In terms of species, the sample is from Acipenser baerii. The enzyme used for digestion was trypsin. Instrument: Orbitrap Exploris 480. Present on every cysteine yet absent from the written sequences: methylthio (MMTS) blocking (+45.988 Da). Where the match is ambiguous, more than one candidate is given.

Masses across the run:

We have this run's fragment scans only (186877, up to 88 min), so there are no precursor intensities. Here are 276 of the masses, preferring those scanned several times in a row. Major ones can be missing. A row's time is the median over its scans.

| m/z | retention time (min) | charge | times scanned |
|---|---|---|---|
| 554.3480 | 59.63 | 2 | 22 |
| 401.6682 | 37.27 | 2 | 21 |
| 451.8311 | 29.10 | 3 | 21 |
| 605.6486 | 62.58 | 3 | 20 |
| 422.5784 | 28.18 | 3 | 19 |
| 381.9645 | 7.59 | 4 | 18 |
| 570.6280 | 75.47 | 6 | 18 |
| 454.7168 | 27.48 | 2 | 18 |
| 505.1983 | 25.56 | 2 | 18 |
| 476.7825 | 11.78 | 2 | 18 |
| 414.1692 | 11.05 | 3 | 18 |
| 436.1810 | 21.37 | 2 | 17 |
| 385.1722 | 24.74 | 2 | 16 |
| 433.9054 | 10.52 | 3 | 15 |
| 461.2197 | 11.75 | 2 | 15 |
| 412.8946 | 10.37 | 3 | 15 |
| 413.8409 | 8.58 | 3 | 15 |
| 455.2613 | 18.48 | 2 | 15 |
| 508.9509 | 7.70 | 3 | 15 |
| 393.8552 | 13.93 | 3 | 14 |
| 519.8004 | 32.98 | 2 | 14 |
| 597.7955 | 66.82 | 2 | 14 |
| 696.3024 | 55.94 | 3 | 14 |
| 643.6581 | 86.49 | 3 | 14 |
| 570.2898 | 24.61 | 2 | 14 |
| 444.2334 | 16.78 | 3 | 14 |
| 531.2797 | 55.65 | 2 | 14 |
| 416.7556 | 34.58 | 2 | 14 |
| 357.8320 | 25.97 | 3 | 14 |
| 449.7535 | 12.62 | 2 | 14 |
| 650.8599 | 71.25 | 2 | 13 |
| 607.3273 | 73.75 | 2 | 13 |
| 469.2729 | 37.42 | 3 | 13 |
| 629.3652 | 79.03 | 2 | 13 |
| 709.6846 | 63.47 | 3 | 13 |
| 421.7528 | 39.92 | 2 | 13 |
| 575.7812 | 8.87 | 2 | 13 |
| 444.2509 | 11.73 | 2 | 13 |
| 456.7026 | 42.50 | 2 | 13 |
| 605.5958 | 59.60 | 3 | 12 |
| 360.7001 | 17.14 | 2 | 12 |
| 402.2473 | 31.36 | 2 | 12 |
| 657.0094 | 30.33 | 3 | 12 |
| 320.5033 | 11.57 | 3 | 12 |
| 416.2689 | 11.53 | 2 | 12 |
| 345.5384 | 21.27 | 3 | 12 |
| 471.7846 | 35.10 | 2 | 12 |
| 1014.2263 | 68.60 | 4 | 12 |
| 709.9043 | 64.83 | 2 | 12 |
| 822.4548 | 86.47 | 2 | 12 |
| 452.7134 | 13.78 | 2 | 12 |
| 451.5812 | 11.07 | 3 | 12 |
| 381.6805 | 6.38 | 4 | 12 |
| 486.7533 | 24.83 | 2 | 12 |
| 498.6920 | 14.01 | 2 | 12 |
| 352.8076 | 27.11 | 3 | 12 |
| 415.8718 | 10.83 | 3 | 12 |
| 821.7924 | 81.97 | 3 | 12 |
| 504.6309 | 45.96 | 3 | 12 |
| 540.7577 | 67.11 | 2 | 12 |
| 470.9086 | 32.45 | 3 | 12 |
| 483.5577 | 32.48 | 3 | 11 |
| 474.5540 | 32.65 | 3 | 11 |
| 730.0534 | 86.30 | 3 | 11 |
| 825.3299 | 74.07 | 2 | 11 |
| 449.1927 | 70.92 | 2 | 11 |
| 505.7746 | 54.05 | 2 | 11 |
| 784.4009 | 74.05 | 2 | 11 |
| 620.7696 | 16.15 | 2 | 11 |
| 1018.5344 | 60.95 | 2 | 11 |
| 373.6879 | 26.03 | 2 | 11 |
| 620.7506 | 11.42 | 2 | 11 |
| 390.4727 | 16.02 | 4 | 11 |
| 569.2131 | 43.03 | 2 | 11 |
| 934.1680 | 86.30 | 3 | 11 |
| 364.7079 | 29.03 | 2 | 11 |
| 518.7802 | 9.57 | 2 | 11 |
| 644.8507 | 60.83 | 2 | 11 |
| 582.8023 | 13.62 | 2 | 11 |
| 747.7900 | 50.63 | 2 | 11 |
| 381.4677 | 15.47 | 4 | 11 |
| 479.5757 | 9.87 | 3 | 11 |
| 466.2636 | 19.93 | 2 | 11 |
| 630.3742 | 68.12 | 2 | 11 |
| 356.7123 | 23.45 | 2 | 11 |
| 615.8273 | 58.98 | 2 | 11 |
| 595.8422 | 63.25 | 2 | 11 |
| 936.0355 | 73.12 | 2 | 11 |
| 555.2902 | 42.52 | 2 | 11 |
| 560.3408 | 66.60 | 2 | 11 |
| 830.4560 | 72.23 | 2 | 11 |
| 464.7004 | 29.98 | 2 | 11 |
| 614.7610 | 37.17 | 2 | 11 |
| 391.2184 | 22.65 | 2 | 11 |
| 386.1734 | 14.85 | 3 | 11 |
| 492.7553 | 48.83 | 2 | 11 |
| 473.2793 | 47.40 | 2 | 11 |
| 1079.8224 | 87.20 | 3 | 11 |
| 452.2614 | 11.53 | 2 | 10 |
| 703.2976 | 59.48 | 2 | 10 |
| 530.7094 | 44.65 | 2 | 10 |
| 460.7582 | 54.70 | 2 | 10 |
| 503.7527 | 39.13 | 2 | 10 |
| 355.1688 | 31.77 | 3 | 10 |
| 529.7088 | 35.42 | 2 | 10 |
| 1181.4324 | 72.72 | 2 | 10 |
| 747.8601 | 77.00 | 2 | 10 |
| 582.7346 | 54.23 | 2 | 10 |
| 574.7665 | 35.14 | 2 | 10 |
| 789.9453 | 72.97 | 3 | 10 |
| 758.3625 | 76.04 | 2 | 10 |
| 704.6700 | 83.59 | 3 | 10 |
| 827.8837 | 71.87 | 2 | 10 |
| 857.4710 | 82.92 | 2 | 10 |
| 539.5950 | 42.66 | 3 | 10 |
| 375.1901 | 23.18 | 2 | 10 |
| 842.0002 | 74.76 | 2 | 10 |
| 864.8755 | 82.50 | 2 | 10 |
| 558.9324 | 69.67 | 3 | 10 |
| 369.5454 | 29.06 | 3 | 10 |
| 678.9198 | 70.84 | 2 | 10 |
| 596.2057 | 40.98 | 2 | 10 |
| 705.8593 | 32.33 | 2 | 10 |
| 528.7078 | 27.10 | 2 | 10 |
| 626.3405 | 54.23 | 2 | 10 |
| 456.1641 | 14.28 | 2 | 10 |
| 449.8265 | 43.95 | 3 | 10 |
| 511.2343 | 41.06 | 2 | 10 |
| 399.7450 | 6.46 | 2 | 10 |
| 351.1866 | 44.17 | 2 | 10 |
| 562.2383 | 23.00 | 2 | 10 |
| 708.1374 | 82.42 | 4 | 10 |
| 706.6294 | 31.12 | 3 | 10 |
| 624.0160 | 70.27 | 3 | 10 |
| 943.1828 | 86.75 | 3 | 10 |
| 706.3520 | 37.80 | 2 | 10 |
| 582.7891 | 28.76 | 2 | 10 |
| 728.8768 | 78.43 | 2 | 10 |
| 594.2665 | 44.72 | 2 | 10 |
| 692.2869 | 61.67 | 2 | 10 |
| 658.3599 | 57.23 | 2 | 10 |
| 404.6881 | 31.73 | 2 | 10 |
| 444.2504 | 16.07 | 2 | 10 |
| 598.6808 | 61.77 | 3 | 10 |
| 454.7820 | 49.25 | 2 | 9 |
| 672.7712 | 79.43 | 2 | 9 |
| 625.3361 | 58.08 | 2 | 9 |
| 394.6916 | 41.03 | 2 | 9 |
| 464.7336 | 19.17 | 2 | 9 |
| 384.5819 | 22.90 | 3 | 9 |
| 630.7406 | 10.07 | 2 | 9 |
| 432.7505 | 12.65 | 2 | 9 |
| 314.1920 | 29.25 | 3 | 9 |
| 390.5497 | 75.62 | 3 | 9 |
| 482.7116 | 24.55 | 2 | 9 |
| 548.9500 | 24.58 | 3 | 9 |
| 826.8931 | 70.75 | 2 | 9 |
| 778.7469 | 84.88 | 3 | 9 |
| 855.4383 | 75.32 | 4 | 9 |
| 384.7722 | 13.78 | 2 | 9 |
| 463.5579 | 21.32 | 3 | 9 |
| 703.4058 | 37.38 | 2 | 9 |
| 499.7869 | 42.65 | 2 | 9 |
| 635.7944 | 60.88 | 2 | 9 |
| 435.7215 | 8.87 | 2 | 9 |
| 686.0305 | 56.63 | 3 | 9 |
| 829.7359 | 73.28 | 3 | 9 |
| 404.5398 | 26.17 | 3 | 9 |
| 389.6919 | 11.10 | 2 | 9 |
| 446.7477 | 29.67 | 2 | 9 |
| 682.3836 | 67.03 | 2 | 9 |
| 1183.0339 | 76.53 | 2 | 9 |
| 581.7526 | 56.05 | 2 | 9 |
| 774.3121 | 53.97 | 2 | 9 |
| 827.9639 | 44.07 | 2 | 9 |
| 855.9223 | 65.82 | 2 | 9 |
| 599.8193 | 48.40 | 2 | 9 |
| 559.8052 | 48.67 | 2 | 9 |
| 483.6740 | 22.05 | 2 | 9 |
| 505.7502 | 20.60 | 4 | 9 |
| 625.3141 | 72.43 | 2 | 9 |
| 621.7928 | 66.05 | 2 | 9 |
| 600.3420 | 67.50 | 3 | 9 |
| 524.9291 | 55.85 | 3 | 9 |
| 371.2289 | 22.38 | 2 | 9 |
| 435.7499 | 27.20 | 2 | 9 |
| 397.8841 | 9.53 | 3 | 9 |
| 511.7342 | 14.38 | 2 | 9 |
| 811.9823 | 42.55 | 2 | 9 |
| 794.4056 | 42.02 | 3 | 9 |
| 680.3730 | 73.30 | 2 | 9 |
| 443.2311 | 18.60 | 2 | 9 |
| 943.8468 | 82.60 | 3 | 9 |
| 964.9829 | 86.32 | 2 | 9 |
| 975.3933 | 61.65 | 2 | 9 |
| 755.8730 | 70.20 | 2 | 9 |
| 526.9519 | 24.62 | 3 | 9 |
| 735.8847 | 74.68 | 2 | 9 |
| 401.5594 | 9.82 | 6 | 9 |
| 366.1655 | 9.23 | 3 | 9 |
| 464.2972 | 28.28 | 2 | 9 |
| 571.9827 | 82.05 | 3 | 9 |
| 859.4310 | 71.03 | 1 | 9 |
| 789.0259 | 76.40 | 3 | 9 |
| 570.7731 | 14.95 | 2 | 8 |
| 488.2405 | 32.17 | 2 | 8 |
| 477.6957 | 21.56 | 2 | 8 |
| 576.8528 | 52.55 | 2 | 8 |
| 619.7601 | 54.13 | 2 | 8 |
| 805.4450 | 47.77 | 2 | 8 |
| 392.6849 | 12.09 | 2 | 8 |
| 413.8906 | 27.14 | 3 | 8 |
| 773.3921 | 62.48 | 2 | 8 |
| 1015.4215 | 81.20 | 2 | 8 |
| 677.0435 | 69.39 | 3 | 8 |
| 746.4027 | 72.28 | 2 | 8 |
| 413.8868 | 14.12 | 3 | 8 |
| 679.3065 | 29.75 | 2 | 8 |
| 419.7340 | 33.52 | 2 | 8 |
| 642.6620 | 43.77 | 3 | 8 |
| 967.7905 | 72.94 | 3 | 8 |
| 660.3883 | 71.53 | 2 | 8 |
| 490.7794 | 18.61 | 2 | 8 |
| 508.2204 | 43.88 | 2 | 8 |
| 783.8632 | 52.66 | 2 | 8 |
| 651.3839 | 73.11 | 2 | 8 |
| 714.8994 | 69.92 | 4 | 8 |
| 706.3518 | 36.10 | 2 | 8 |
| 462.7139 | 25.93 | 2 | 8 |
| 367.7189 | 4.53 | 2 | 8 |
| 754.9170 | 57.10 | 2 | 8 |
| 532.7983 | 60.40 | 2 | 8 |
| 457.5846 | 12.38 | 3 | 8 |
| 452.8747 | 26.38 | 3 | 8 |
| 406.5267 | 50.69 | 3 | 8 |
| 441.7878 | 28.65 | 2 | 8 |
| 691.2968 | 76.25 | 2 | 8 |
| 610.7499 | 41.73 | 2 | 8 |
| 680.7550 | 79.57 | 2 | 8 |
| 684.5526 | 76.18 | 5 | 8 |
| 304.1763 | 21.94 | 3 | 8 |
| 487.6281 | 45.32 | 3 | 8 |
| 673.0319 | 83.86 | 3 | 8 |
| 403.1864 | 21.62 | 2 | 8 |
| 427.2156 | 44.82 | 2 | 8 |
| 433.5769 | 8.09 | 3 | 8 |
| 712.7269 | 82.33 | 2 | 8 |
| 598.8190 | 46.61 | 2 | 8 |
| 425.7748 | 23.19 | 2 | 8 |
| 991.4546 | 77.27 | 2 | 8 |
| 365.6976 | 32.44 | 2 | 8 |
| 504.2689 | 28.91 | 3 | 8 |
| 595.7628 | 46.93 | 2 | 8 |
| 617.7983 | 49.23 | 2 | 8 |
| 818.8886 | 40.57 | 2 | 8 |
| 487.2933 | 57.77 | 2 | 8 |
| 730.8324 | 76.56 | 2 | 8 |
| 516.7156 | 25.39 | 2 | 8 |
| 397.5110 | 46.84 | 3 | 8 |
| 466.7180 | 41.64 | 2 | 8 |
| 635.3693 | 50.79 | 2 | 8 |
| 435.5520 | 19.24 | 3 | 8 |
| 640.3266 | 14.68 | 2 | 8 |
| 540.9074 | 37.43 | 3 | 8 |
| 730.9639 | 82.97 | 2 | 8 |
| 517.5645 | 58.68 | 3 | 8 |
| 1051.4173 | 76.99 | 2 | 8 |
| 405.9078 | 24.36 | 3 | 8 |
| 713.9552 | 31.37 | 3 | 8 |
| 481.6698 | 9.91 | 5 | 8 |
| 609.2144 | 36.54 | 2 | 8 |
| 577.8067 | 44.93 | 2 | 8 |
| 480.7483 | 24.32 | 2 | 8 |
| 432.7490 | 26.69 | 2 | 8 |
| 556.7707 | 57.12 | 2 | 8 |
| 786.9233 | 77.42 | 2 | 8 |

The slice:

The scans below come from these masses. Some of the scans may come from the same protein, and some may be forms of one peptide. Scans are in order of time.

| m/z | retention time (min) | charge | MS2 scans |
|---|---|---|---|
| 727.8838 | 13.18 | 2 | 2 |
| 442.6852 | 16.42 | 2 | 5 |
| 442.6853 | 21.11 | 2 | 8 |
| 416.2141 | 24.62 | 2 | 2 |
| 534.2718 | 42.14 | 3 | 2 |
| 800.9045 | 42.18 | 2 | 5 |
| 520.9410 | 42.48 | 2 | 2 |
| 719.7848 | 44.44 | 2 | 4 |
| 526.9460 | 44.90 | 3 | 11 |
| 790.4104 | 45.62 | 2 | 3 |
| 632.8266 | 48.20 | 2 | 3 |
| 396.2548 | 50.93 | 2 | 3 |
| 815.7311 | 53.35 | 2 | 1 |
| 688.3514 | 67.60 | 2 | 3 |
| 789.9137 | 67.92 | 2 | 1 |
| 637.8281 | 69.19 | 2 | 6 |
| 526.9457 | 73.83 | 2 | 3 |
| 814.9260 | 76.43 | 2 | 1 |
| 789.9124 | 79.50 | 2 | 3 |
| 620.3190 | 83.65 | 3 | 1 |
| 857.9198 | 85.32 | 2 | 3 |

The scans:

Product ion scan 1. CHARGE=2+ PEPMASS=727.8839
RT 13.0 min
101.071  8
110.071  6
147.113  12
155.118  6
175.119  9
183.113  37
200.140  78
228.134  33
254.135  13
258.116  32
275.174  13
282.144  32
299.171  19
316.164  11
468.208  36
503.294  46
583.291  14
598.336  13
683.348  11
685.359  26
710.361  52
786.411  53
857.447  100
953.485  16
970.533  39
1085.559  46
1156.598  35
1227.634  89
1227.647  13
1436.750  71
Ranked matches:
* QVAADIATSSHVQK, probability 99%
Peak identities: 101.071 (a1); 110.071 (H immonium); 147.113 (y1); 200.140 (a2); 228.134 (b2); 275.174 (y2); 282.144 (b3-NH3); 299.171 (b3); 468.208 (b5-NH3); 598.336 (y5); 685.359 (y6); 786.411 (y7); 857.447 (b9); 970.533 (y9); 1085.559 (y10); 1156.598 (y11); 1227.634 (y12)

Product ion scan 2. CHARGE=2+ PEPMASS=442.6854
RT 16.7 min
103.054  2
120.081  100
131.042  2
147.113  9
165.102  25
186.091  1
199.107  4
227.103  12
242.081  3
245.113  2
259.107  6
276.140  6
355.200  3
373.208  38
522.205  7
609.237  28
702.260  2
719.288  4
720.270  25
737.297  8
Ranked matches:
* FQSCPEK, probability 99%
Peak identities: 120.081 (F immonium); 147.113 (y1); 199.107 (internal PE-CO); 227.103 (internal PE); 259.107 (b2-NH3); 355.200 (y3-H2O); 373.208 (y3); 522.205 (y4); 609.237 (y5); 719.288 (y6-H2O); 720.270 (y6-NH3); 737.297 (y6)

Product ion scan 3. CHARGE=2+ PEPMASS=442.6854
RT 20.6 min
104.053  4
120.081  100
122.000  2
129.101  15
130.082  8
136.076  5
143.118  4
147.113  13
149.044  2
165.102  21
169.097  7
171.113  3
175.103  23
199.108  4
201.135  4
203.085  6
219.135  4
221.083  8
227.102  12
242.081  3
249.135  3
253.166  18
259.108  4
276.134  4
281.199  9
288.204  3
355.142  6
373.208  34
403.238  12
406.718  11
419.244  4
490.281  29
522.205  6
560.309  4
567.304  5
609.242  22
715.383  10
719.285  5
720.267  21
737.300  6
The same precursor as scan 2, but 4 min later. The peaks in common include that scan's y1, y3, y4, y5 and y6.
Ranked matches:
* FQSCPEK, probability 99%
Peak identities: 120.081 (F immonium); 129.101 (y1-H2O); 147.113 (y1); 199.108 (internal PE-CO); 227.102 (internal PE); 259.108 (b2-NH3); 276.134 (b2); 373.208 (y3); 522.205 (y4); 609.242 (y5); 719.285 (y6-H2O); 720.267 (y6-NH3); 737.300 (y6)

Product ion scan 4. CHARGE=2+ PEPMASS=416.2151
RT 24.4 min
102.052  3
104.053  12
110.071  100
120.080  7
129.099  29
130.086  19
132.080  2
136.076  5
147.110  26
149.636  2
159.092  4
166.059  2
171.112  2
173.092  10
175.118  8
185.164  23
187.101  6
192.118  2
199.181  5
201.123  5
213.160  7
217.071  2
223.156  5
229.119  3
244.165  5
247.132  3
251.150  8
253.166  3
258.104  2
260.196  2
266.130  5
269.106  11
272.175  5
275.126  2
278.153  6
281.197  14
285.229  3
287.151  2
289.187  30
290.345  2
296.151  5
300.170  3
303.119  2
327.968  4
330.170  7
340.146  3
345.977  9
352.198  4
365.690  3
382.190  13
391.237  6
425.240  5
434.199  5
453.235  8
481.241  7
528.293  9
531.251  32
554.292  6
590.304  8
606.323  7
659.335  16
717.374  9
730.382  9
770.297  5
Ranked matches:
* TAMHLMK, probability 99%
Peak identities: 104.053 (M immonium); 110.071 (H immonium); 130.086 (y1-NH3); 147.110 (y1); 173.092 (b2); 278.153 (y2); 330.170 (y5^2); 340.146 (internal AMH); 365.690 (y6^2); 382.190 (internal MHL); 391.237 (y3); 528.293 (y4); 659.335 (y5); 730.382 (y6)

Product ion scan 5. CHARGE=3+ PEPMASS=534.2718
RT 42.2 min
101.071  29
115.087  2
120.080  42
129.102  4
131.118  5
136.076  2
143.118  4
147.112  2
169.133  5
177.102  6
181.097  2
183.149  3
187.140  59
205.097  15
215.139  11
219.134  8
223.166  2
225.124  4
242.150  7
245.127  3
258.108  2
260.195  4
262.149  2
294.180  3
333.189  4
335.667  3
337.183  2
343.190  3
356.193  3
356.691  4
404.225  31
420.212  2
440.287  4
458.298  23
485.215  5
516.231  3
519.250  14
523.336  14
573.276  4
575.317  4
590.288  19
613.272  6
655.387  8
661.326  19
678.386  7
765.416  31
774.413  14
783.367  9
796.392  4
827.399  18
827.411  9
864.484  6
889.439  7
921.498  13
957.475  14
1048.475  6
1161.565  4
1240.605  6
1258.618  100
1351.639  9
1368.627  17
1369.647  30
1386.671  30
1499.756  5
Ranked matches: no confident match

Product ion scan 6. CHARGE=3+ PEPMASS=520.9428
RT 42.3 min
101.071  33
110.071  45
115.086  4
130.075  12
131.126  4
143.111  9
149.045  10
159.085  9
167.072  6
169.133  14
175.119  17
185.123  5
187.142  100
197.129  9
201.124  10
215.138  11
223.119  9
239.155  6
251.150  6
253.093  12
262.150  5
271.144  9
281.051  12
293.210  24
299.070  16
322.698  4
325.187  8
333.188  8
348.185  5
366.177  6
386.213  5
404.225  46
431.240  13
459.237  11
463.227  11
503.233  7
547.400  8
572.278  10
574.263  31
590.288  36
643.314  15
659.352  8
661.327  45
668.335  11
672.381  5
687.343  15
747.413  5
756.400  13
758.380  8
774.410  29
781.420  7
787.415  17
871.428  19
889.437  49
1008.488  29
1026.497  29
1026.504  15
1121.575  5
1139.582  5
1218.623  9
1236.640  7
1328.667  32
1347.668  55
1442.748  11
Ranked matches:
* T(-h2o)LQPLHDLAADAASR, probability 60%
* TLQPLHD(-h2o)LAADAASR, probability 15%
Peak identities (top candidate): 101.071 (Q immonium); 110.071 (H immonium); 169.133 (a2); 175.119 (y1); 197.129 (b2); 251.150 (internal LH); 253.093 (internal HD); 262.150 (y2); 325.187 (b3); 333.188 (y3); 366.177 (internal LHD); 386.213 (y4-H2O); 404.225 (y4); 463.227 (internal PLHD); 572.278 (y6-H2O); 590.288 (y6); 643.314 (y7-H2O); 661.327 (y7); 672.381 (b6); 756.400 (y8-H2O); 774.410 (y8); 787.415 (b7); 871.428 (y9-H2O); 889.437 (y9); 1008.488 (y10-H2O); 1026.497 (y10); 1121.575 (y11-H2O); 1139.582 (y11); 1218.623 (y12-H2O); 1236.640 (y12); 1347.668 (y13-NH3)

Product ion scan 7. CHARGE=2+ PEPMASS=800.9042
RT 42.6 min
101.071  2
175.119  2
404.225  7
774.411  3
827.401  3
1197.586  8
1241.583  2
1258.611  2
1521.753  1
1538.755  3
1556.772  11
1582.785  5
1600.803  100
Ranked matches:
* TLQPLHDLAADAASR and a sodium ion in place of a proton (+21.982 Da), position not fixed by the fragments, probability 40%
Peak identities: 101.071 (Q immonium); 175.119 (y1); 404.225 (y4); 774.411 (y8); 827.401 (b7); 1197.586 (b11); 1241.583 (y12-NH3); 1258.611 (y12); 1600.803 (prec)

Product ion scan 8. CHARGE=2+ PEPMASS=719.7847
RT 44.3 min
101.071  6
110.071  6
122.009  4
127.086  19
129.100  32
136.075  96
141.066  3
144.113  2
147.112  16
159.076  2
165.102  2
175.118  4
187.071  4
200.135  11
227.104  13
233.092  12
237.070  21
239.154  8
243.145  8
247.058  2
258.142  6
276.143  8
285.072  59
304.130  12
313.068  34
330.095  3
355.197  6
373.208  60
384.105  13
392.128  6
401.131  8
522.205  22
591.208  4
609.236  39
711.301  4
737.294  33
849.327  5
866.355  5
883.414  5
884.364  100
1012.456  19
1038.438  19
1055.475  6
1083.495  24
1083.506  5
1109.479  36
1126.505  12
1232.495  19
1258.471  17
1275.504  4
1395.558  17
Against scan 2, this peptide measures about 554.20 Da heavier. The peaks in common include that scan's y1, y3, y4, y5 and y6.
Ranked matches:
* YCAK(carb)FQSCPEK, probability 90%
Peak identities: 101.071 (Q immonium); 136.075 (Y immonium); 147.112 (y1); 227.104 (internal PE); 243.145 (internal AK(carb)); 247.058 (internal CP); 258.142 (y2-H2O); 285.072 (a2); 313.068 (b2); 355.197 (y3-H2O); 373.208 (y3); 384.105 (b3); 522.205 (y4); 609.236 (y5); 737.294 (y6); 866.355 (y7-H2O); 884.364 (y7); 1038.438 (y8-NH3); 1055.475 (y8); 1109.479 (y9-NH3); 1126.505 (y9); 1258.471 (y10-NH3); 1275.504 (y10)

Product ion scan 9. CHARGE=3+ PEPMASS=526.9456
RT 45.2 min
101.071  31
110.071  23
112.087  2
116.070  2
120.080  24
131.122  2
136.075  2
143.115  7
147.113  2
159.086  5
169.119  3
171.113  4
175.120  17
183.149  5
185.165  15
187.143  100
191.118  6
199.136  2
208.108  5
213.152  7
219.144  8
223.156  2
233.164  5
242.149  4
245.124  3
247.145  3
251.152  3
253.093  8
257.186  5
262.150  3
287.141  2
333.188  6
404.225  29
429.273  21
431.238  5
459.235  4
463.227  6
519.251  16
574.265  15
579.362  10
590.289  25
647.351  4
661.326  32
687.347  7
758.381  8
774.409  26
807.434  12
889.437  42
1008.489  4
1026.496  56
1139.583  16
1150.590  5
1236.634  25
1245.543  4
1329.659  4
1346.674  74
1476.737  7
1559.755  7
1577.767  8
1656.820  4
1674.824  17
Ranked matches:
* TLQPLHDLAADAASR, probability 99%
Peak identities: 101.071 (Q immonium); 110.071 (H immonium); 112.087 (R-NH3 immonium); 175.120 (y1); 187.143 (a2); 223.156 (internal LH-CO); 242.149 (internal LQ); 245.124 (y2-NH3); 251.152 (internal LH); 253.093 (internal HD); 262.150 (y2); 333.188 (y3); 404.225 (y4); 463.227 (internal PLHD); 519.251 (y5); 590.289 (y6); 647.351 (internal PLHDLA); 661.326 (y7); 774.409 (y8); 889.437 (y9); 1008.489 (y10-H2O); 1026.496 (y10); 1139.583 (y11); 1236.634 (y12); 1346.674 (y13-H2O)

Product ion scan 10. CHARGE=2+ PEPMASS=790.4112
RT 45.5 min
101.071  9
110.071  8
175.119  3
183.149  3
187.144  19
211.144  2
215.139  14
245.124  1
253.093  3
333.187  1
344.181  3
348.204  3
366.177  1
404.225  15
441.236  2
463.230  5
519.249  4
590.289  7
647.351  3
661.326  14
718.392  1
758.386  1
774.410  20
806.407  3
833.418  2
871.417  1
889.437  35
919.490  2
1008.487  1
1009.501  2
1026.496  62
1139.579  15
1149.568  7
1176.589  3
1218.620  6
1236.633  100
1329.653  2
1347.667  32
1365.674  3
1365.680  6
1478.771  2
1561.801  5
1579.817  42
Relative to scan 9, the neutral mass is about 0.99 Da heavier. Recurring here: scan 9's y5, y6, y7, y8, y9, y10, y11 and y12.
Ranked matches:
* TLQ(deam)PLHDLAADAASR, probability 99%
Peak identities: 110.071 (H immonium); 175.119 (y1); 183.149 (internal PL-CO); 187.144 (a2); 211.144 (internal PL); 215.139 (b2); 245.124 (y2-NH3); 253.093 (internal HD); 333.187 (y3); 344.181 (b3); 348.204 (internal PLH); 366.177 (internal LHD); 404.225 (y4); 441.236 (b4); 463.230 (internal PLHD); 519.249 (y5); 590.289 (y6); 647.351 (internal PLHDLA); 661.326 (y7); 774.410 (y8); 806.407 (b7); 889.437 (y9); 919.490 (b8); 1008.487 (y10-H2O); 1026.496 (y10); 1139.579 (y11); 1176.589 (b11); 1218.620 (y12-H2O); 1236.633 (y12); 1347.667 (y13-H2O); 1365.674 (y13); 1478.771 (y14); 1579.817 (prec)

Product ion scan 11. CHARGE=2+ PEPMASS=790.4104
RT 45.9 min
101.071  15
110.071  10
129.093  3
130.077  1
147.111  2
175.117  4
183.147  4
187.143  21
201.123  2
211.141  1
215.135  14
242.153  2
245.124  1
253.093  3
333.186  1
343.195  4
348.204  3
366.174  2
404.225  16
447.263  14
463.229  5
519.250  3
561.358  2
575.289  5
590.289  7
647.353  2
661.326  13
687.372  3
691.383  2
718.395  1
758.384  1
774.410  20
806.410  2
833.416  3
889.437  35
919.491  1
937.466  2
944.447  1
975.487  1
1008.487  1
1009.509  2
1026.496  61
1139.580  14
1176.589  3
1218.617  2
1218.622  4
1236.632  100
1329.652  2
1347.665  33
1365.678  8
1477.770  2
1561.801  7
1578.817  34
The same precursor as scan 10 and at about the same time. The peaks in common include that scan's y6, y7, y8, y9, y10, y11, y12 and y13.
Ranked matches:
* TLQ(deam)PLHDLAADAASR, probability 99%
Peak identities: 110.071 (H immonium); 175.117 (y1); 187.143 (a2); 245.124 (y2-NH3); 253.093 (internal HD); 333.186 (y3); 348.204 (internal PLH); 366.174 (internal LHD); 404.225 (y4); 463.229 (internal PLHD); 519.250 (y5); 590.289 (y6); 647.353 (internal PLHDLA); 661.326 (y7); 691.383 (b6); 774.410 (y8); 806.410 (b7); 889.437 (y9); 919.491 (b8); 1008.487 (y10-H2O); 1026.496 (y10); 1139.580 (y11); 1176.589 (b11); 1218.622 (y12-H2O); 1236.632 (y12); 1347.665 (y13-H2O); 1365.678 (y13)

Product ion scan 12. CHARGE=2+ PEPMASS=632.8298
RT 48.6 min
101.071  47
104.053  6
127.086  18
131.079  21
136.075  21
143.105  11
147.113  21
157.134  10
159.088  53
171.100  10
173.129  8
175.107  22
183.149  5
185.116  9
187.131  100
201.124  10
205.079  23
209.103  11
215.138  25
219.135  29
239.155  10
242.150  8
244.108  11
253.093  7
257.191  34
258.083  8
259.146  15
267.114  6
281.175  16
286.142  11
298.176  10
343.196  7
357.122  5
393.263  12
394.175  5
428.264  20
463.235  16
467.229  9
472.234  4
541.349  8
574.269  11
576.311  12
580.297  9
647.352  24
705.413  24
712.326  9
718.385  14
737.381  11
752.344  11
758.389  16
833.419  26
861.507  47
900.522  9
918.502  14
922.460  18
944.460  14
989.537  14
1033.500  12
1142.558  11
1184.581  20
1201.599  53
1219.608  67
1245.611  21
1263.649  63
Against scan 9, this peptide measures about 314.17 Da lighter. Shifted by that mass: scan 9's y5 to 205.079 (y2 here), y10 to 712.326 (y7 here), y12 to 922.460 (y9 here).
Ranked matches:
* TLQPLHDLAADA, probability 80%
Peak identities: 101.071 (Q immonium); 205.079 (y2); 215.138 (b2); 343.196 (b3); 712.326 (y7); 918.502 (b8); 922.460 (y9); 989.537 (b9); 1033.500 (y10-NH3)

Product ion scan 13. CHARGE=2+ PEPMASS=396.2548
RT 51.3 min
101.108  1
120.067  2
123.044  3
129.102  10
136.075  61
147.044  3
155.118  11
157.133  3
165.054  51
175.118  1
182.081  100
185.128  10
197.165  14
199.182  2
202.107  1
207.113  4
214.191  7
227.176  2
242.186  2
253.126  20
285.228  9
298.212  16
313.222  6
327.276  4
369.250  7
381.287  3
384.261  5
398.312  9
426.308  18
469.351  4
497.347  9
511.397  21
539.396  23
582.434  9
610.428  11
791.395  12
Ranked matches:
* KIALLAY, probability 95%
Peak identities: 101.108 (a1); 136.075 (Y immonium); 157.133 (internal IA-CO); 182.081 (y1); 185.128 (internal IA); 199.182 (internal LL-CO); 214.191 (a2); 227.176 (internal LL); 242.186 (b2); 285.228 (a3); 298.212 (internal IAL); 313.222 (b3); 369.250 (internal ALLA); 398.312 (a4); 426.308 (b4); 511.397 (a5); 539.396 (b5); 582.434 (a6); 610.428 (b6)

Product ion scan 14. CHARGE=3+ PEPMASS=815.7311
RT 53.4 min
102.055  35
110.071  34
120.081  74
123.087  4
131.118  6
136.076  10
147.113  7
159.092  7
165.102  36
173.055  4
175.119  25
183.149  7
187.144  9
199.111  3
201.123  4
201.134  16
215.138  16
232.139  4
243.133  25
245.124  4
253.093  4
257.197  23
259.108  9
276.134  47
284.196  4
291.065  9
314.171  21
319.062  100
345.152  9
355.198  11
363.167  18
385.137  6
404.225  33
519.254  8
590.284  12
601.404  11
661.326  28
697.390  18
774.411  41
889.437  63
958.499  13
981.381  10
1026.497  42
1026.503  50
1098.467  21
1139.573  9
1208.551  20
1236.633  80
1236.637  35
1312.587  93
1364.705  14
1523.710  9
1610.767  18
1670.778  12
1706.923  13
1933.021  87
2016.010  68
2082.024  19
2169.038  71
Ranked matches:
* FQSCPEKTLQPLHDLAADAASR isolated at M+1, probability 99%
Peak identities: 102.055 (E immonium); 110.071 (H immonium); 120.081 (F immonium); 175.119 (y1); 187.144 (internal TL-CO); 215.138 (internal TL); 245.124 (y2-NH3); 253.093 (internal HD); 259.108 (b2-NH3); 276.134 (b2); 345.152 (b3-H2O); 355.198 (internal PEK); 363.167 (b3); 404.225 (y4); 519.254 (y5); 590.284 (y6); 661.326 (y7); 697.390 (internal PEKTLQ); 774.411 (y8); 889.437 (y9); 958.499 (y18-NH3^2); 1026.497 (y10); 1139.573 (y11); 1208.551 (b10); 1236.633 (y12); 1364.705 (y13); 1670.778 (b14); 1706.923 (y16); 1933.021 (y18); 2082.024 (y19); 2169.038 (y20)

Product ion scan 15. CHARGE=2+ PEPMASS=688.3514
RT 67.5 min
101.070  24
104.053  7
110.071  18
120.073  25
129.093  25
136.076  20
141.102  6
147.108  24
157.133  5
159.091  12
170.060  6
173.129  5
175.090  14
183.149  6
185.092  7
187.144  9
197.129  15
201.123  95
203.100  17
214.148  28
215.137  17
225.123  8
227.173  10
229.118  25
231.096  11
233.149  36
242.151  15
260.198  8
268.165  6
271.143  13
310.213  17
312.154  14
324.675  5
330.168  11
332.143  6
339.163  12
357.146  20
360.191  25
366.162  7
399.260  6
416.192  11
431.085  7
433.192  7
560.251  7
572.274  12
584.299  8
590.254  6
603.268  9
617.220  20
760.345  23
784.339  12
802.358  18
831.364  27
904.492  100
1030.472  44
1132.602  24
Ranked matches:
* DITETEAAQALLT, probability 99%
Peak identities: 101.070 (Q immonium); 201.123 (a2); 215.137 (y2-H2O); 229.118 (b2); 233.149 (y2); 312.154 (b3-H2O); 330.168 (b3); 332.143 (internal TET); 399.260 (y4-H2O); 560.251 (b5); 760.345 (b7); 831.364 (b8); 1030.472 (b10)

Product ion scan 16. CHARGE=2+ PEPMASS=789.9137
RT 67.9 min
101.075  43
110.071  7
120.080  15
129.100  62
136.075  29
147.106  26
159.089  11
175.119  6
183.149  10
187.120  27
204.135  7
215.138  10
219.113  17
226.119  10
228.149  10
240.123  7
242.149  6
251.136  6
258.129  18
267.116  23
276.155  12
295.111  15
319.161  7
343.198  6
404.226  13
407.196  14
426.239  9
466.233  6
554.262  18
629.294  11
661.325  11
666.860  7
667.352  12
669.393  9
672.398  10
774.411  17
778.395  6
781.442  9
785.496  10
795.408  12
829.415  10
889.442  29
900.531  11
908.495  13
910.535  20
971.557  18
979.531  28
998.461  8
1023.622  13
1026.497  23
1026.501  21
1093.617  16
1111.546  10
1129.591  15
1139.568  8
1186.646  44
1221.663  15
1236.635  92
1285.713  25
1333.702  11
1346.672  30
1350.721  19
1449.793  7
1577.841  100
The same neutral mass as scan 9, at another charge, but 23 min later. Shared peaks include scan 9's y1, y4, y7, y8, y9, y10 and y12.
Ranked matches:
* TLQPLHDLAADAASR, probability 99%
Peak identities: 110.071 (H immonium); 175.119 (y1); 215.138 (b2); 343.198 (b3); 404.226 (y4); 661.325 (y7); 774.411 (y8); 889.442 (y9); 1026.497 (y10); 1236.635 (y12); 1346.672 (y13-H2O)
Probable co-eluting peptide: KVQEIALQIFMEK, charge 2, m/z 788.94; its peaks: 276.155 (y2); 407.196 (y3); 554.262 (y4); 667.352 (y5); 669.393 (b6); 795.408 (y6); 908.495 (y7); 910.535 (b8); 979.531 (y8); 1023.622 (b9); 1221.663 (y10)

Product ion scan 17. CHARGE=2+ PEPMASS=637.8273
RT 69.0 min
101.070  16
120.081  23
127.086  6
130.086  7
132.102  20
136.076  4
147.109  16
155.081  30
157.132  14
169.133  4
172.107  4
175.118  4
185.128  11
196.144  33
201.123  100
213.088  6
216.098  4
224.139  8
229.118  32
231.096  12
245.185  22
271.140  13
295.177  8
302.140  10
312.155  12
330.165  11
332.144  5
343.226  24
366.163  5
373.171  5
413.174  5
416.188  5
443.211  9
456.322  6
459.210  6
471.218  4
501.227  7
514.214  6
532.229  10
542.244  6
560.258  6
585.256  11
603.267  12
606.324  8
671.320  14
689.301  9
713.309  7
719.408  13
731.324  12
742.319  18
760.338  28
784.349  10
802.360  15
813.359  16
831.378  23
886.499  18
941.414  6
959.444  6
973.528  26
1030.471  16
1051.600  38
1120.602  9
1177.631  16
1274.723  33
Against scan 15, this peptide measures about 101.05 Da lighter. Shared peaks include scan 15's b2, b3, b5, b7, b8 and b10. Shifted by that mass: that scan's y2 to 132.102 (y1 here).
Ranked matches:
* DITETEAAQALL, probability 99%
Peak identities: 101.070 (Q immonium); 132.102 (y1); 201.123 (a2); 229.118 (b2); 245.185 (y2); 271.140 (internal AAQ); 312.155 (b3-H2O); 330.165 (b3); 332.144 (internal TET); 373.171 (internal TEAA); 459.210 (b4); 542.244 (b5-H2O); 560.258 (b5); 689.301 (b6); 742.319 (b7-H2O); 760.338 (b7); 813.359 (b8-H2O); 831.378 (b8); 941.414 (b9-H2O); 959.444 (b9); 1030.471 (b10)

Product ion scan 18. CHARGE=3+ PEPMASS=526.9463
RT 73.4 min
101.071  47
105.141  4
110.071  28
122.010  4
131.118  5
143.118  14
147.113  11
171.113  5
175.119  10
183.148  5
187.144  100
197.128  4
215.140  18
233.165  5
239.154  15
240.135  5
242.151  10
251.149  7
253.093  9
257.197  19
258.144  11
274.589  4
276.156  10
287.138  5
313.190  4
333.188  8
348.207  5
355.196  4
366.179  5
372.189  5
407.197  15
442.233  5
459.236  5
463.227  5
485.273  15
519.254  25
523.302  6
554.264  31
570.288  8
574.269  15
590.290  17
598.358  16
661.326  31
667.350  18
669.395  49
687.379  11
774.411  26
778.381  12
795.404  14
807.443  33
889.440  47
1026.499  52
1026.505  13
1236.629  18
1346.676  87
The same precursor as scan 9, but 28 min later. Shared peaks include scan 9's y3, y5, y6, y7, y8, y9, y10 and y12.
Ranked matches:
* TLQPLHDLAADAASR, probability 99%
Peak identities: 101.071 (Q immonium); 110.071 (H immonium); 175.119 (y1); 187.144 (a2); 197.128 (b2-H2O); 215.140 (b2); 242.151 (internal LQ); 251.149 (internal LH); 253.093 (internal HD); 287.138 (y6-NH3^2); 333.188 (y3); 366.179 (internal LHD); 463.227 (internal PLHD); 519.254 (y5); 570.288 (y11^2); 590.290 (y6); 661.326 (y7); 774.411 (y8); 889.440 (y9); 1026.499 (y10); 1236.629 (y12); 1346.676 (y13-H2O)
Probable co-eluting peptide: KVQEIALQIFMEK, charge 3, m/z 526.29; its peaks: 147.113 (y1); 276.156 (y2); 407.197 (y3); 485.273 (b4); 554.264 (y4); 598.358 (b5); 667.350 (y5); 669.395 (b6); 795.404 (y6)

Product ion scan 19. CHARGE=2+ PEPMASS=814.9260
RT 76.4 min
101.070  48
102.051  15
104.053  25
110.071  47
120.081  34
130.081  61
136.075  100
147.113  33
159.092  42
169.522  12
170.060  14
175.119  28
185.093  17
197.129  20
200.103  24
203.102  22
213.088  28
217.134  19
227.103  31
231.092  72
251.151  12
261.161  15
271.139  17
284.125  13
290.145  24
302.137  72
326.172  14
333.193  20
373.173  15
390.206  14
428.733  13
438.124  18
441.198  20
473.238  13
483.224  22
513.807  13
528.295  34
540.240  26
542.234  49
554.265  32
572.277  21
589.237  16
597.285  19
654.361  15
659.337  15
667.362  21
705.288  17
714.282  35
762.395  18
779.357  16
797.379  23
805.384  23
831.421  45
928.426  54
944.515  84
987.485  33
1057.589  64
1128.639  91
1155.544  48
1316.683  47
Relative to scan 4, this peptide measures about 797.42 Da heavier. Shared peaks include scan 4's y1, y4 and y5.
Ranked matches:
* TEAAQALLTAMHLMK, probability 99%
Peak identities: 101.070 (Q immonium); 104.053 (M immonium); 110.071 (H immonium); 147.113 (y1); 203.102 (a2); 213.088 (b2-H2O); 271.139 (internal AAQ); 284.125 (b3-H2O); 302.137 (b3); 373.173 (b4); 483.224 (b5-H2O); 528.295 (y4); 554.265 (b6-H2O); 572.277 (b6); 659.337 (y5); 667.362 (b13-H2O^2); 831.421 (y7); 944.515 (y8); 1057.589 (y9); 1128.639 (y10)

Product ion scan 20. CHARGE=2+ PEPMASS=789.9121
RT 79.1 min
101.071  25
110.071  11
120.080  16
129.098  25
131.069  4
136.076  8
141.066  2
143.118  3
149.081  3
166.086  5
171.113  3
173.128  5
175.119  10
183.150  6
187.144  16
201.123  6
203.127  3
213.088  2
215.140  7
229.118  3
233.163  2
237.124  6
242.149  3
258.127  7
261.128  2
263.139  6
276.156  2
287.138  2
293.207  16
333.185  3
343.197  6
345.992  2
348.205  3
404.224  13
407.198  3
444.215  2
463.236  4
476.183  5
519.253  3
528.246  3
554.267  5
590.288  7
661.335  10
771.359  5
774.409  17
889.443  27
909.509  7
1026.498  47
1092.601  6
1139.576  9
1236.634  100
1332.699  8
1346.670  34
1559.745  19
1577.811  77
Same precursor as scan 16, but 11 min later. Shared peaks include scan 16's b3, y1, y4, y7, y8, y9, y10 and y12.
Ranked matches:
* TLQPLHDLAADAASR, probability 99%
Peak identities: 101.071 (Q immonium); 110.071 (H immonium); 175.119 (y1); 187.144 (a2); 201.123 (internal DL-CO); 215.140 (b2); 229.118 (internal DL); 242.149 (internal LQ); 333.185 (y3); 343.197 (b3); 348.205 (internal PLH); 404.224 (y4); 519.253 (y5); 590.288 (y6); 661.335 (y7); 774.409 (y8); 889.443 (y9); 1026.498 (y10); 1139.576 (y11); 1236.634 (y12); 1346.670 (y13-H2O)

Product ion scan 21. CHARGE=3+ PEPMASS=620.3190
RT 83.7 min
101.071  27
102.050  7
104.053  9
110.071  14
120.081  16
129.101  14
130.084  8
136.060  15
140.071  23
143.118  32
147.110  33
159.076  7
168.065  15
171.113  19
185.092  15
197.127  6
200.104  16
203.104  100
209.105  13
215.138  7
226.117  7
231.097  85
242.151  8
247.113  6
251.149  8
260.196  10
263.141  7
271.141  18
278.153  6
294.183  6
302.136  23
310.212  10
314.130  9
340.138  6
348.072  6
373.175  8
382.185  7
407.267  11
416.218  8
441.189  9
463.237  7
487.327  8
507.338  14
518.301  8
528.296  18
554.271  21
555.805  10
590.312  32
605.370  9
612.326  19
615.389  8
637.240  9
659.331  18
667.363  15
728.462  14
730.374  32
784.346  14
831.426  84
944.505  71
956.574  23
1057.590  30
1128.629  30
Relative to scan 19, this peptide measures about 230.10 Da heavier. The peaks in common include scan 19's y1, y4, y5, y7, y8, y9 and y10.
Ranked matches:
* TETEAAQALLTAMHLMK, probability 99%
Peak identities: 101.071 (Q immonium); 104.053 (M immonium); 110.071 (H immonium); 129.101 (y1-H2O); 130.084 (y1-NH3); 147.110 (y1); 197.127 (internal LT-H2O); 200.104 (internal AQ); 203.104 (a2); 215.138 (internal LT); 231.097 (b2); 251.149 (internal HL); 271.141 (internal AAQ); 278.153 (y2); 302.136 (internal TEA); 314.130 (b3-H2O); 373.175 (internal TEAA); 416.218 (y7^2); 441.189 (internal TAMH); 528.296 (y4); 555.805 (y10-H2O^2); 659.331 (y5); 730.374 (y6); 784.346 (b8-H2O); 831.426 (y7); 944.505 (y8); 1057.590 (y9); 1128.629 (y10)

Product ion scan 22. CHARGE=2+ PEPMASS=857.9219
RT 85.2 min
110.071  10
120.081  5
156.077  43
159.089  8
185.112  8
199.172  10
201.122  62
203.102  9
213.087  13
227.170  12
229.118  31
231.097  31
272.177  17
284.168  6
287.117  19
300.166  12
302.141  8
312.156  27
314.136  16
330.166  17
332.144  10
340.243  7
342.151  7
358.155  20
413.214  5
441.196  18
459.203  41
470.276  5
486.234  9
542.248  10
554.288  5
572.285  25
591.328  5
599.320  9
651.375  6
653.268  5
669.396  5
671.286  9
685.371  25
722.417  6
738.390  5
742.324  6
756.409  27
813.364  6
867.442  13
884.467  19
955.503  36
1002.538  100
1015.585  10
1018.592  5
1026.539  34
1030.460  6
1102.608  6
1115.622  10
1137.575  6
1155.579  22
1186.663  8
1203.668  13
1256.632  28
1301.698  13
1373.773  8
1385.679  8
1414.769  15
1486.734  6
Against scan 15, the neutral mass is about 339.14 Da heavier. The peaks in common include scan 15's b2, b3 and b10. Moved by the same mass: that scan's y2 to 572.285 (y5 here).
Ranked matches:
* DITETEAAQALLTAMH, probability 99%
Peak identities: 110.071 (H immonium); 156.077 (y1); 201.122 (a2); 203.102 (internal TE-CO); 213.087 (internal TE-H2O); 229.118 (b2); 231.097 (internal TE); 287.117 (y2); 312.156 (b3-H2O); 314.136 (internal TET-H2O); 330.166 (b3); 332.144 (internal TET); 358.155 (y3); 441.196 (b4-H2O); 459.203 (b4); 542.248 (b5-H2O); 572.285 (y5); 671.286 (b6-H2O); 685.371 (y6); 738.390 (y7-H2O); 742.324 (b7-H2O); 756.409 (y7); 813.364 (b8-H2O); 867.442 (y8-NH3); 884.467 (y8); 955.503 (y9); 1026.539 (y10); 1030.460 (b10); 1137.575 (y11-H2O); 1155.579 (y11); 1256.632 (b12); 1385.679 (y13); 1486.734 (y14)

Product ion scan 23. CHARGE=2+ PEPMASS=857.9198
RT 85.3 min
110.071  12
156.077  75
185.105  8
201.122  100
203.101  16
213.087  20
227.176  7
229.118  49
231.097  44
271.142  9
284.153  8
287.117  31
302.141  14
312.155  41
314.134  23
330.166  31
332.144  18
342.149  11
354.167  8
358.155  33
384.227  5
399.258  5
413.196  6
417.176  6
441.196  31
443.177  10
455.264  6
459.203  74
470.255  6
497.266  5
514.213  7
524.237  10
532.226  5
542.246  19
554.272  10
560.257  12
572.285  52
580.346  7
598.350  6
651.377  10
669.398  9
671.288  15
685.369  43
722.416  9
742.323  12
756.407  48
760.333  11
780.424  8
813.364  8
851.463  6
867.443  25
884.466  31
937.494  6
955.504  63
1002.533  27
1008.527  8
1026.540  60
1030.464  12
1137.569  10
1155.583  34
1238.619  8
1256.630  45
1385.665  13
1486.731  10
The same precursor as scan 22 and at about the same time. The peaks in common include scan 22's y6, y7, y8, y9, y10, y11, y13 and y14.
Ranked matches:
* DITETEAAQALLTAMH, probability 99%
Peak identities: 110.071 (H immonium); 156.077 (y1); 201.122 (a2); 203.101 (internal TE-CO); 213.087 (internal TE-H2O); 227.176 (internal LL); 229.118 (b2); 231.097 (internal TE); 271.142 (internal AAQ); 287.117 (y2); 312.155 (b3-H2O); 314.134 (internal TET-H2O); 330.166 (b3); 332.144 (internal TET); 358.155 (y3); 384.227 (internal AQAL); 399.258 (internal ALLT); 441.196 (b4-H2O); 542.246 (b5-H2O); 554.272 (y5-H2O); 560.257 (b5); 572.285 (y5); 671.288 (b6-H2O); 685.369 (y6); 742.323 (b7-H2O); 756.407 (y7); 760.333 (b7); 813.364 (b8-H2O); 867.443 (y8-NH3); 884.466 (y8); 937.494 (y9-H2O); 955.504 (y9); 1008.527 (y10-H2O); 1026.540 (y10); 1030.464 (b10); 1137.569 (y11-H2O); 1155.583 (y11); 1238.619 (b12-H2O); 1256.630 (b12); 1385.665 (y13); 1486.731 (y14)

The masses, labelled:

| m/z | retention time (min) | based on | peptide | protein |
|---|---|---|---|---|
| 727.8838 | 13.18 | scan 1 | QVAADIATSSHVQK | Vitellogenin-like (A0AAD8G1Q3) |
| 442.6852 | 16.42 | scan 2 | FQSCPEK | Vitellogenin-like (A0AAD8G1Q3) |
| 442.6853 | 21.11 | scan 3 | FQSCPEK | Vitellogenin-like (A0AAD8G1Q3) |
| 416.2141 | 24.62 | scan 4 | TAMHLMK | Vitellogenin-like (A0AAD8G1Q3) |
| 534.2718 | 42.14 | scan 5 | not assigned | - |
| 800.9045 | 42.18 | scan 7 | TLQPLHDLAADAASR with a sodium ion in place of a proton (+21.982 Da) (unlocalised) (only a guess) | Vitellogenin-like (A0AAD8G1Q3), if the peptide is right |
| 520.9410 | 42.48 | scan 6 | T(-h2o)LQPLHDLAADAASR (uncertain) | Vitellogenin-like (A0AAD8G1Q3), if the peptide is right |
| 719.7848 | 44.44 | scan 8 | YCAK(carb)FQSCPEK | Vitellogenin-like (A0AAD8G1Q3) |
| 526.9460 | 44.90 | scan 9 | TLQPLHDLAADAASR | Vitellogenin-like (A0AAD8G1Q3) |
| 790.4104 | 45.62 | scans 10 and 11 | TLQ(deam)PLHDLAADAASR | Vitellogenin-like (A0AAD8G1Q3) |
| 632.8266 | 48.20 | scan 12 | TLQPLHDLAADA (uncertain) | Vitellogenin-like (A0AAD8G1Q3), if the peptide is right |
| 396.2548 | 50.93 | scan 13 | KIALLAY | Vitellogenin-like (A0AAD8G1Q3) |
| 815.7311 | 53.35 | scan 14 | FQSCPEKTLQPLHDLAADAASR isolated at M+1 | Vitellogenin-like (A0AAD8G1Q3) |
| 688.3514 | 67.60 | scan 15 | DITETEAAQALLT | Vitellogenin-like (A0AAD8G1Q3) |
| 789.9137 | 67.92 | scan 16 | TLQPLHDLAADAASR | Vitellogenin-like (A0AAD8G1Q3) |
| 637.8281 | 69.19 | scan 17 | DITETEAAQALL | Vitellogenin-like (A0AAD8G1Q3) |
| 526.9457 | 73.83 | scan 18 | TLQPLHDLAADAASR | Vitellogenin-like (A0AAD8G1Q3) |
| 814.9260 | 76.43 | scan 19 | TEAAQALLTAMHLMK | Vitellogenin-like (A0AAD8G1Q3) |
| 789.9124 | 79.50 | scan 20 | TLQPLHDLAADAASR | Vitellogenin-like (A0AAD8G1Q3) |
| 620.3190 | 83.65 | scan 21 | TETEAAQALLTAMHLMK | Vitellogenin-like (A0AAD8G1Q3) |
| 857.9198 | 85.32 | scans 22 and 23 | DITETEAAQALLTAMH | Vitellogenin-like (A0AAD8G1Q3) |

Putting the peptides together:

- Scans 1, 2, 3, 4, 8, 9, 10, 11, 13, 14, 15, 16, 17, 18, 19, 20, 21, 22 and 23: 12 peptides of Vitellogenin-like (AOXY_G13922, A0AAD8G1Q3, Acipenser oxyrinchus). These scans cover residues 389-407, 414-427, 433-439 and 446-471 of its 1749 residues. Scans 6, 7 and 12 may belong here too.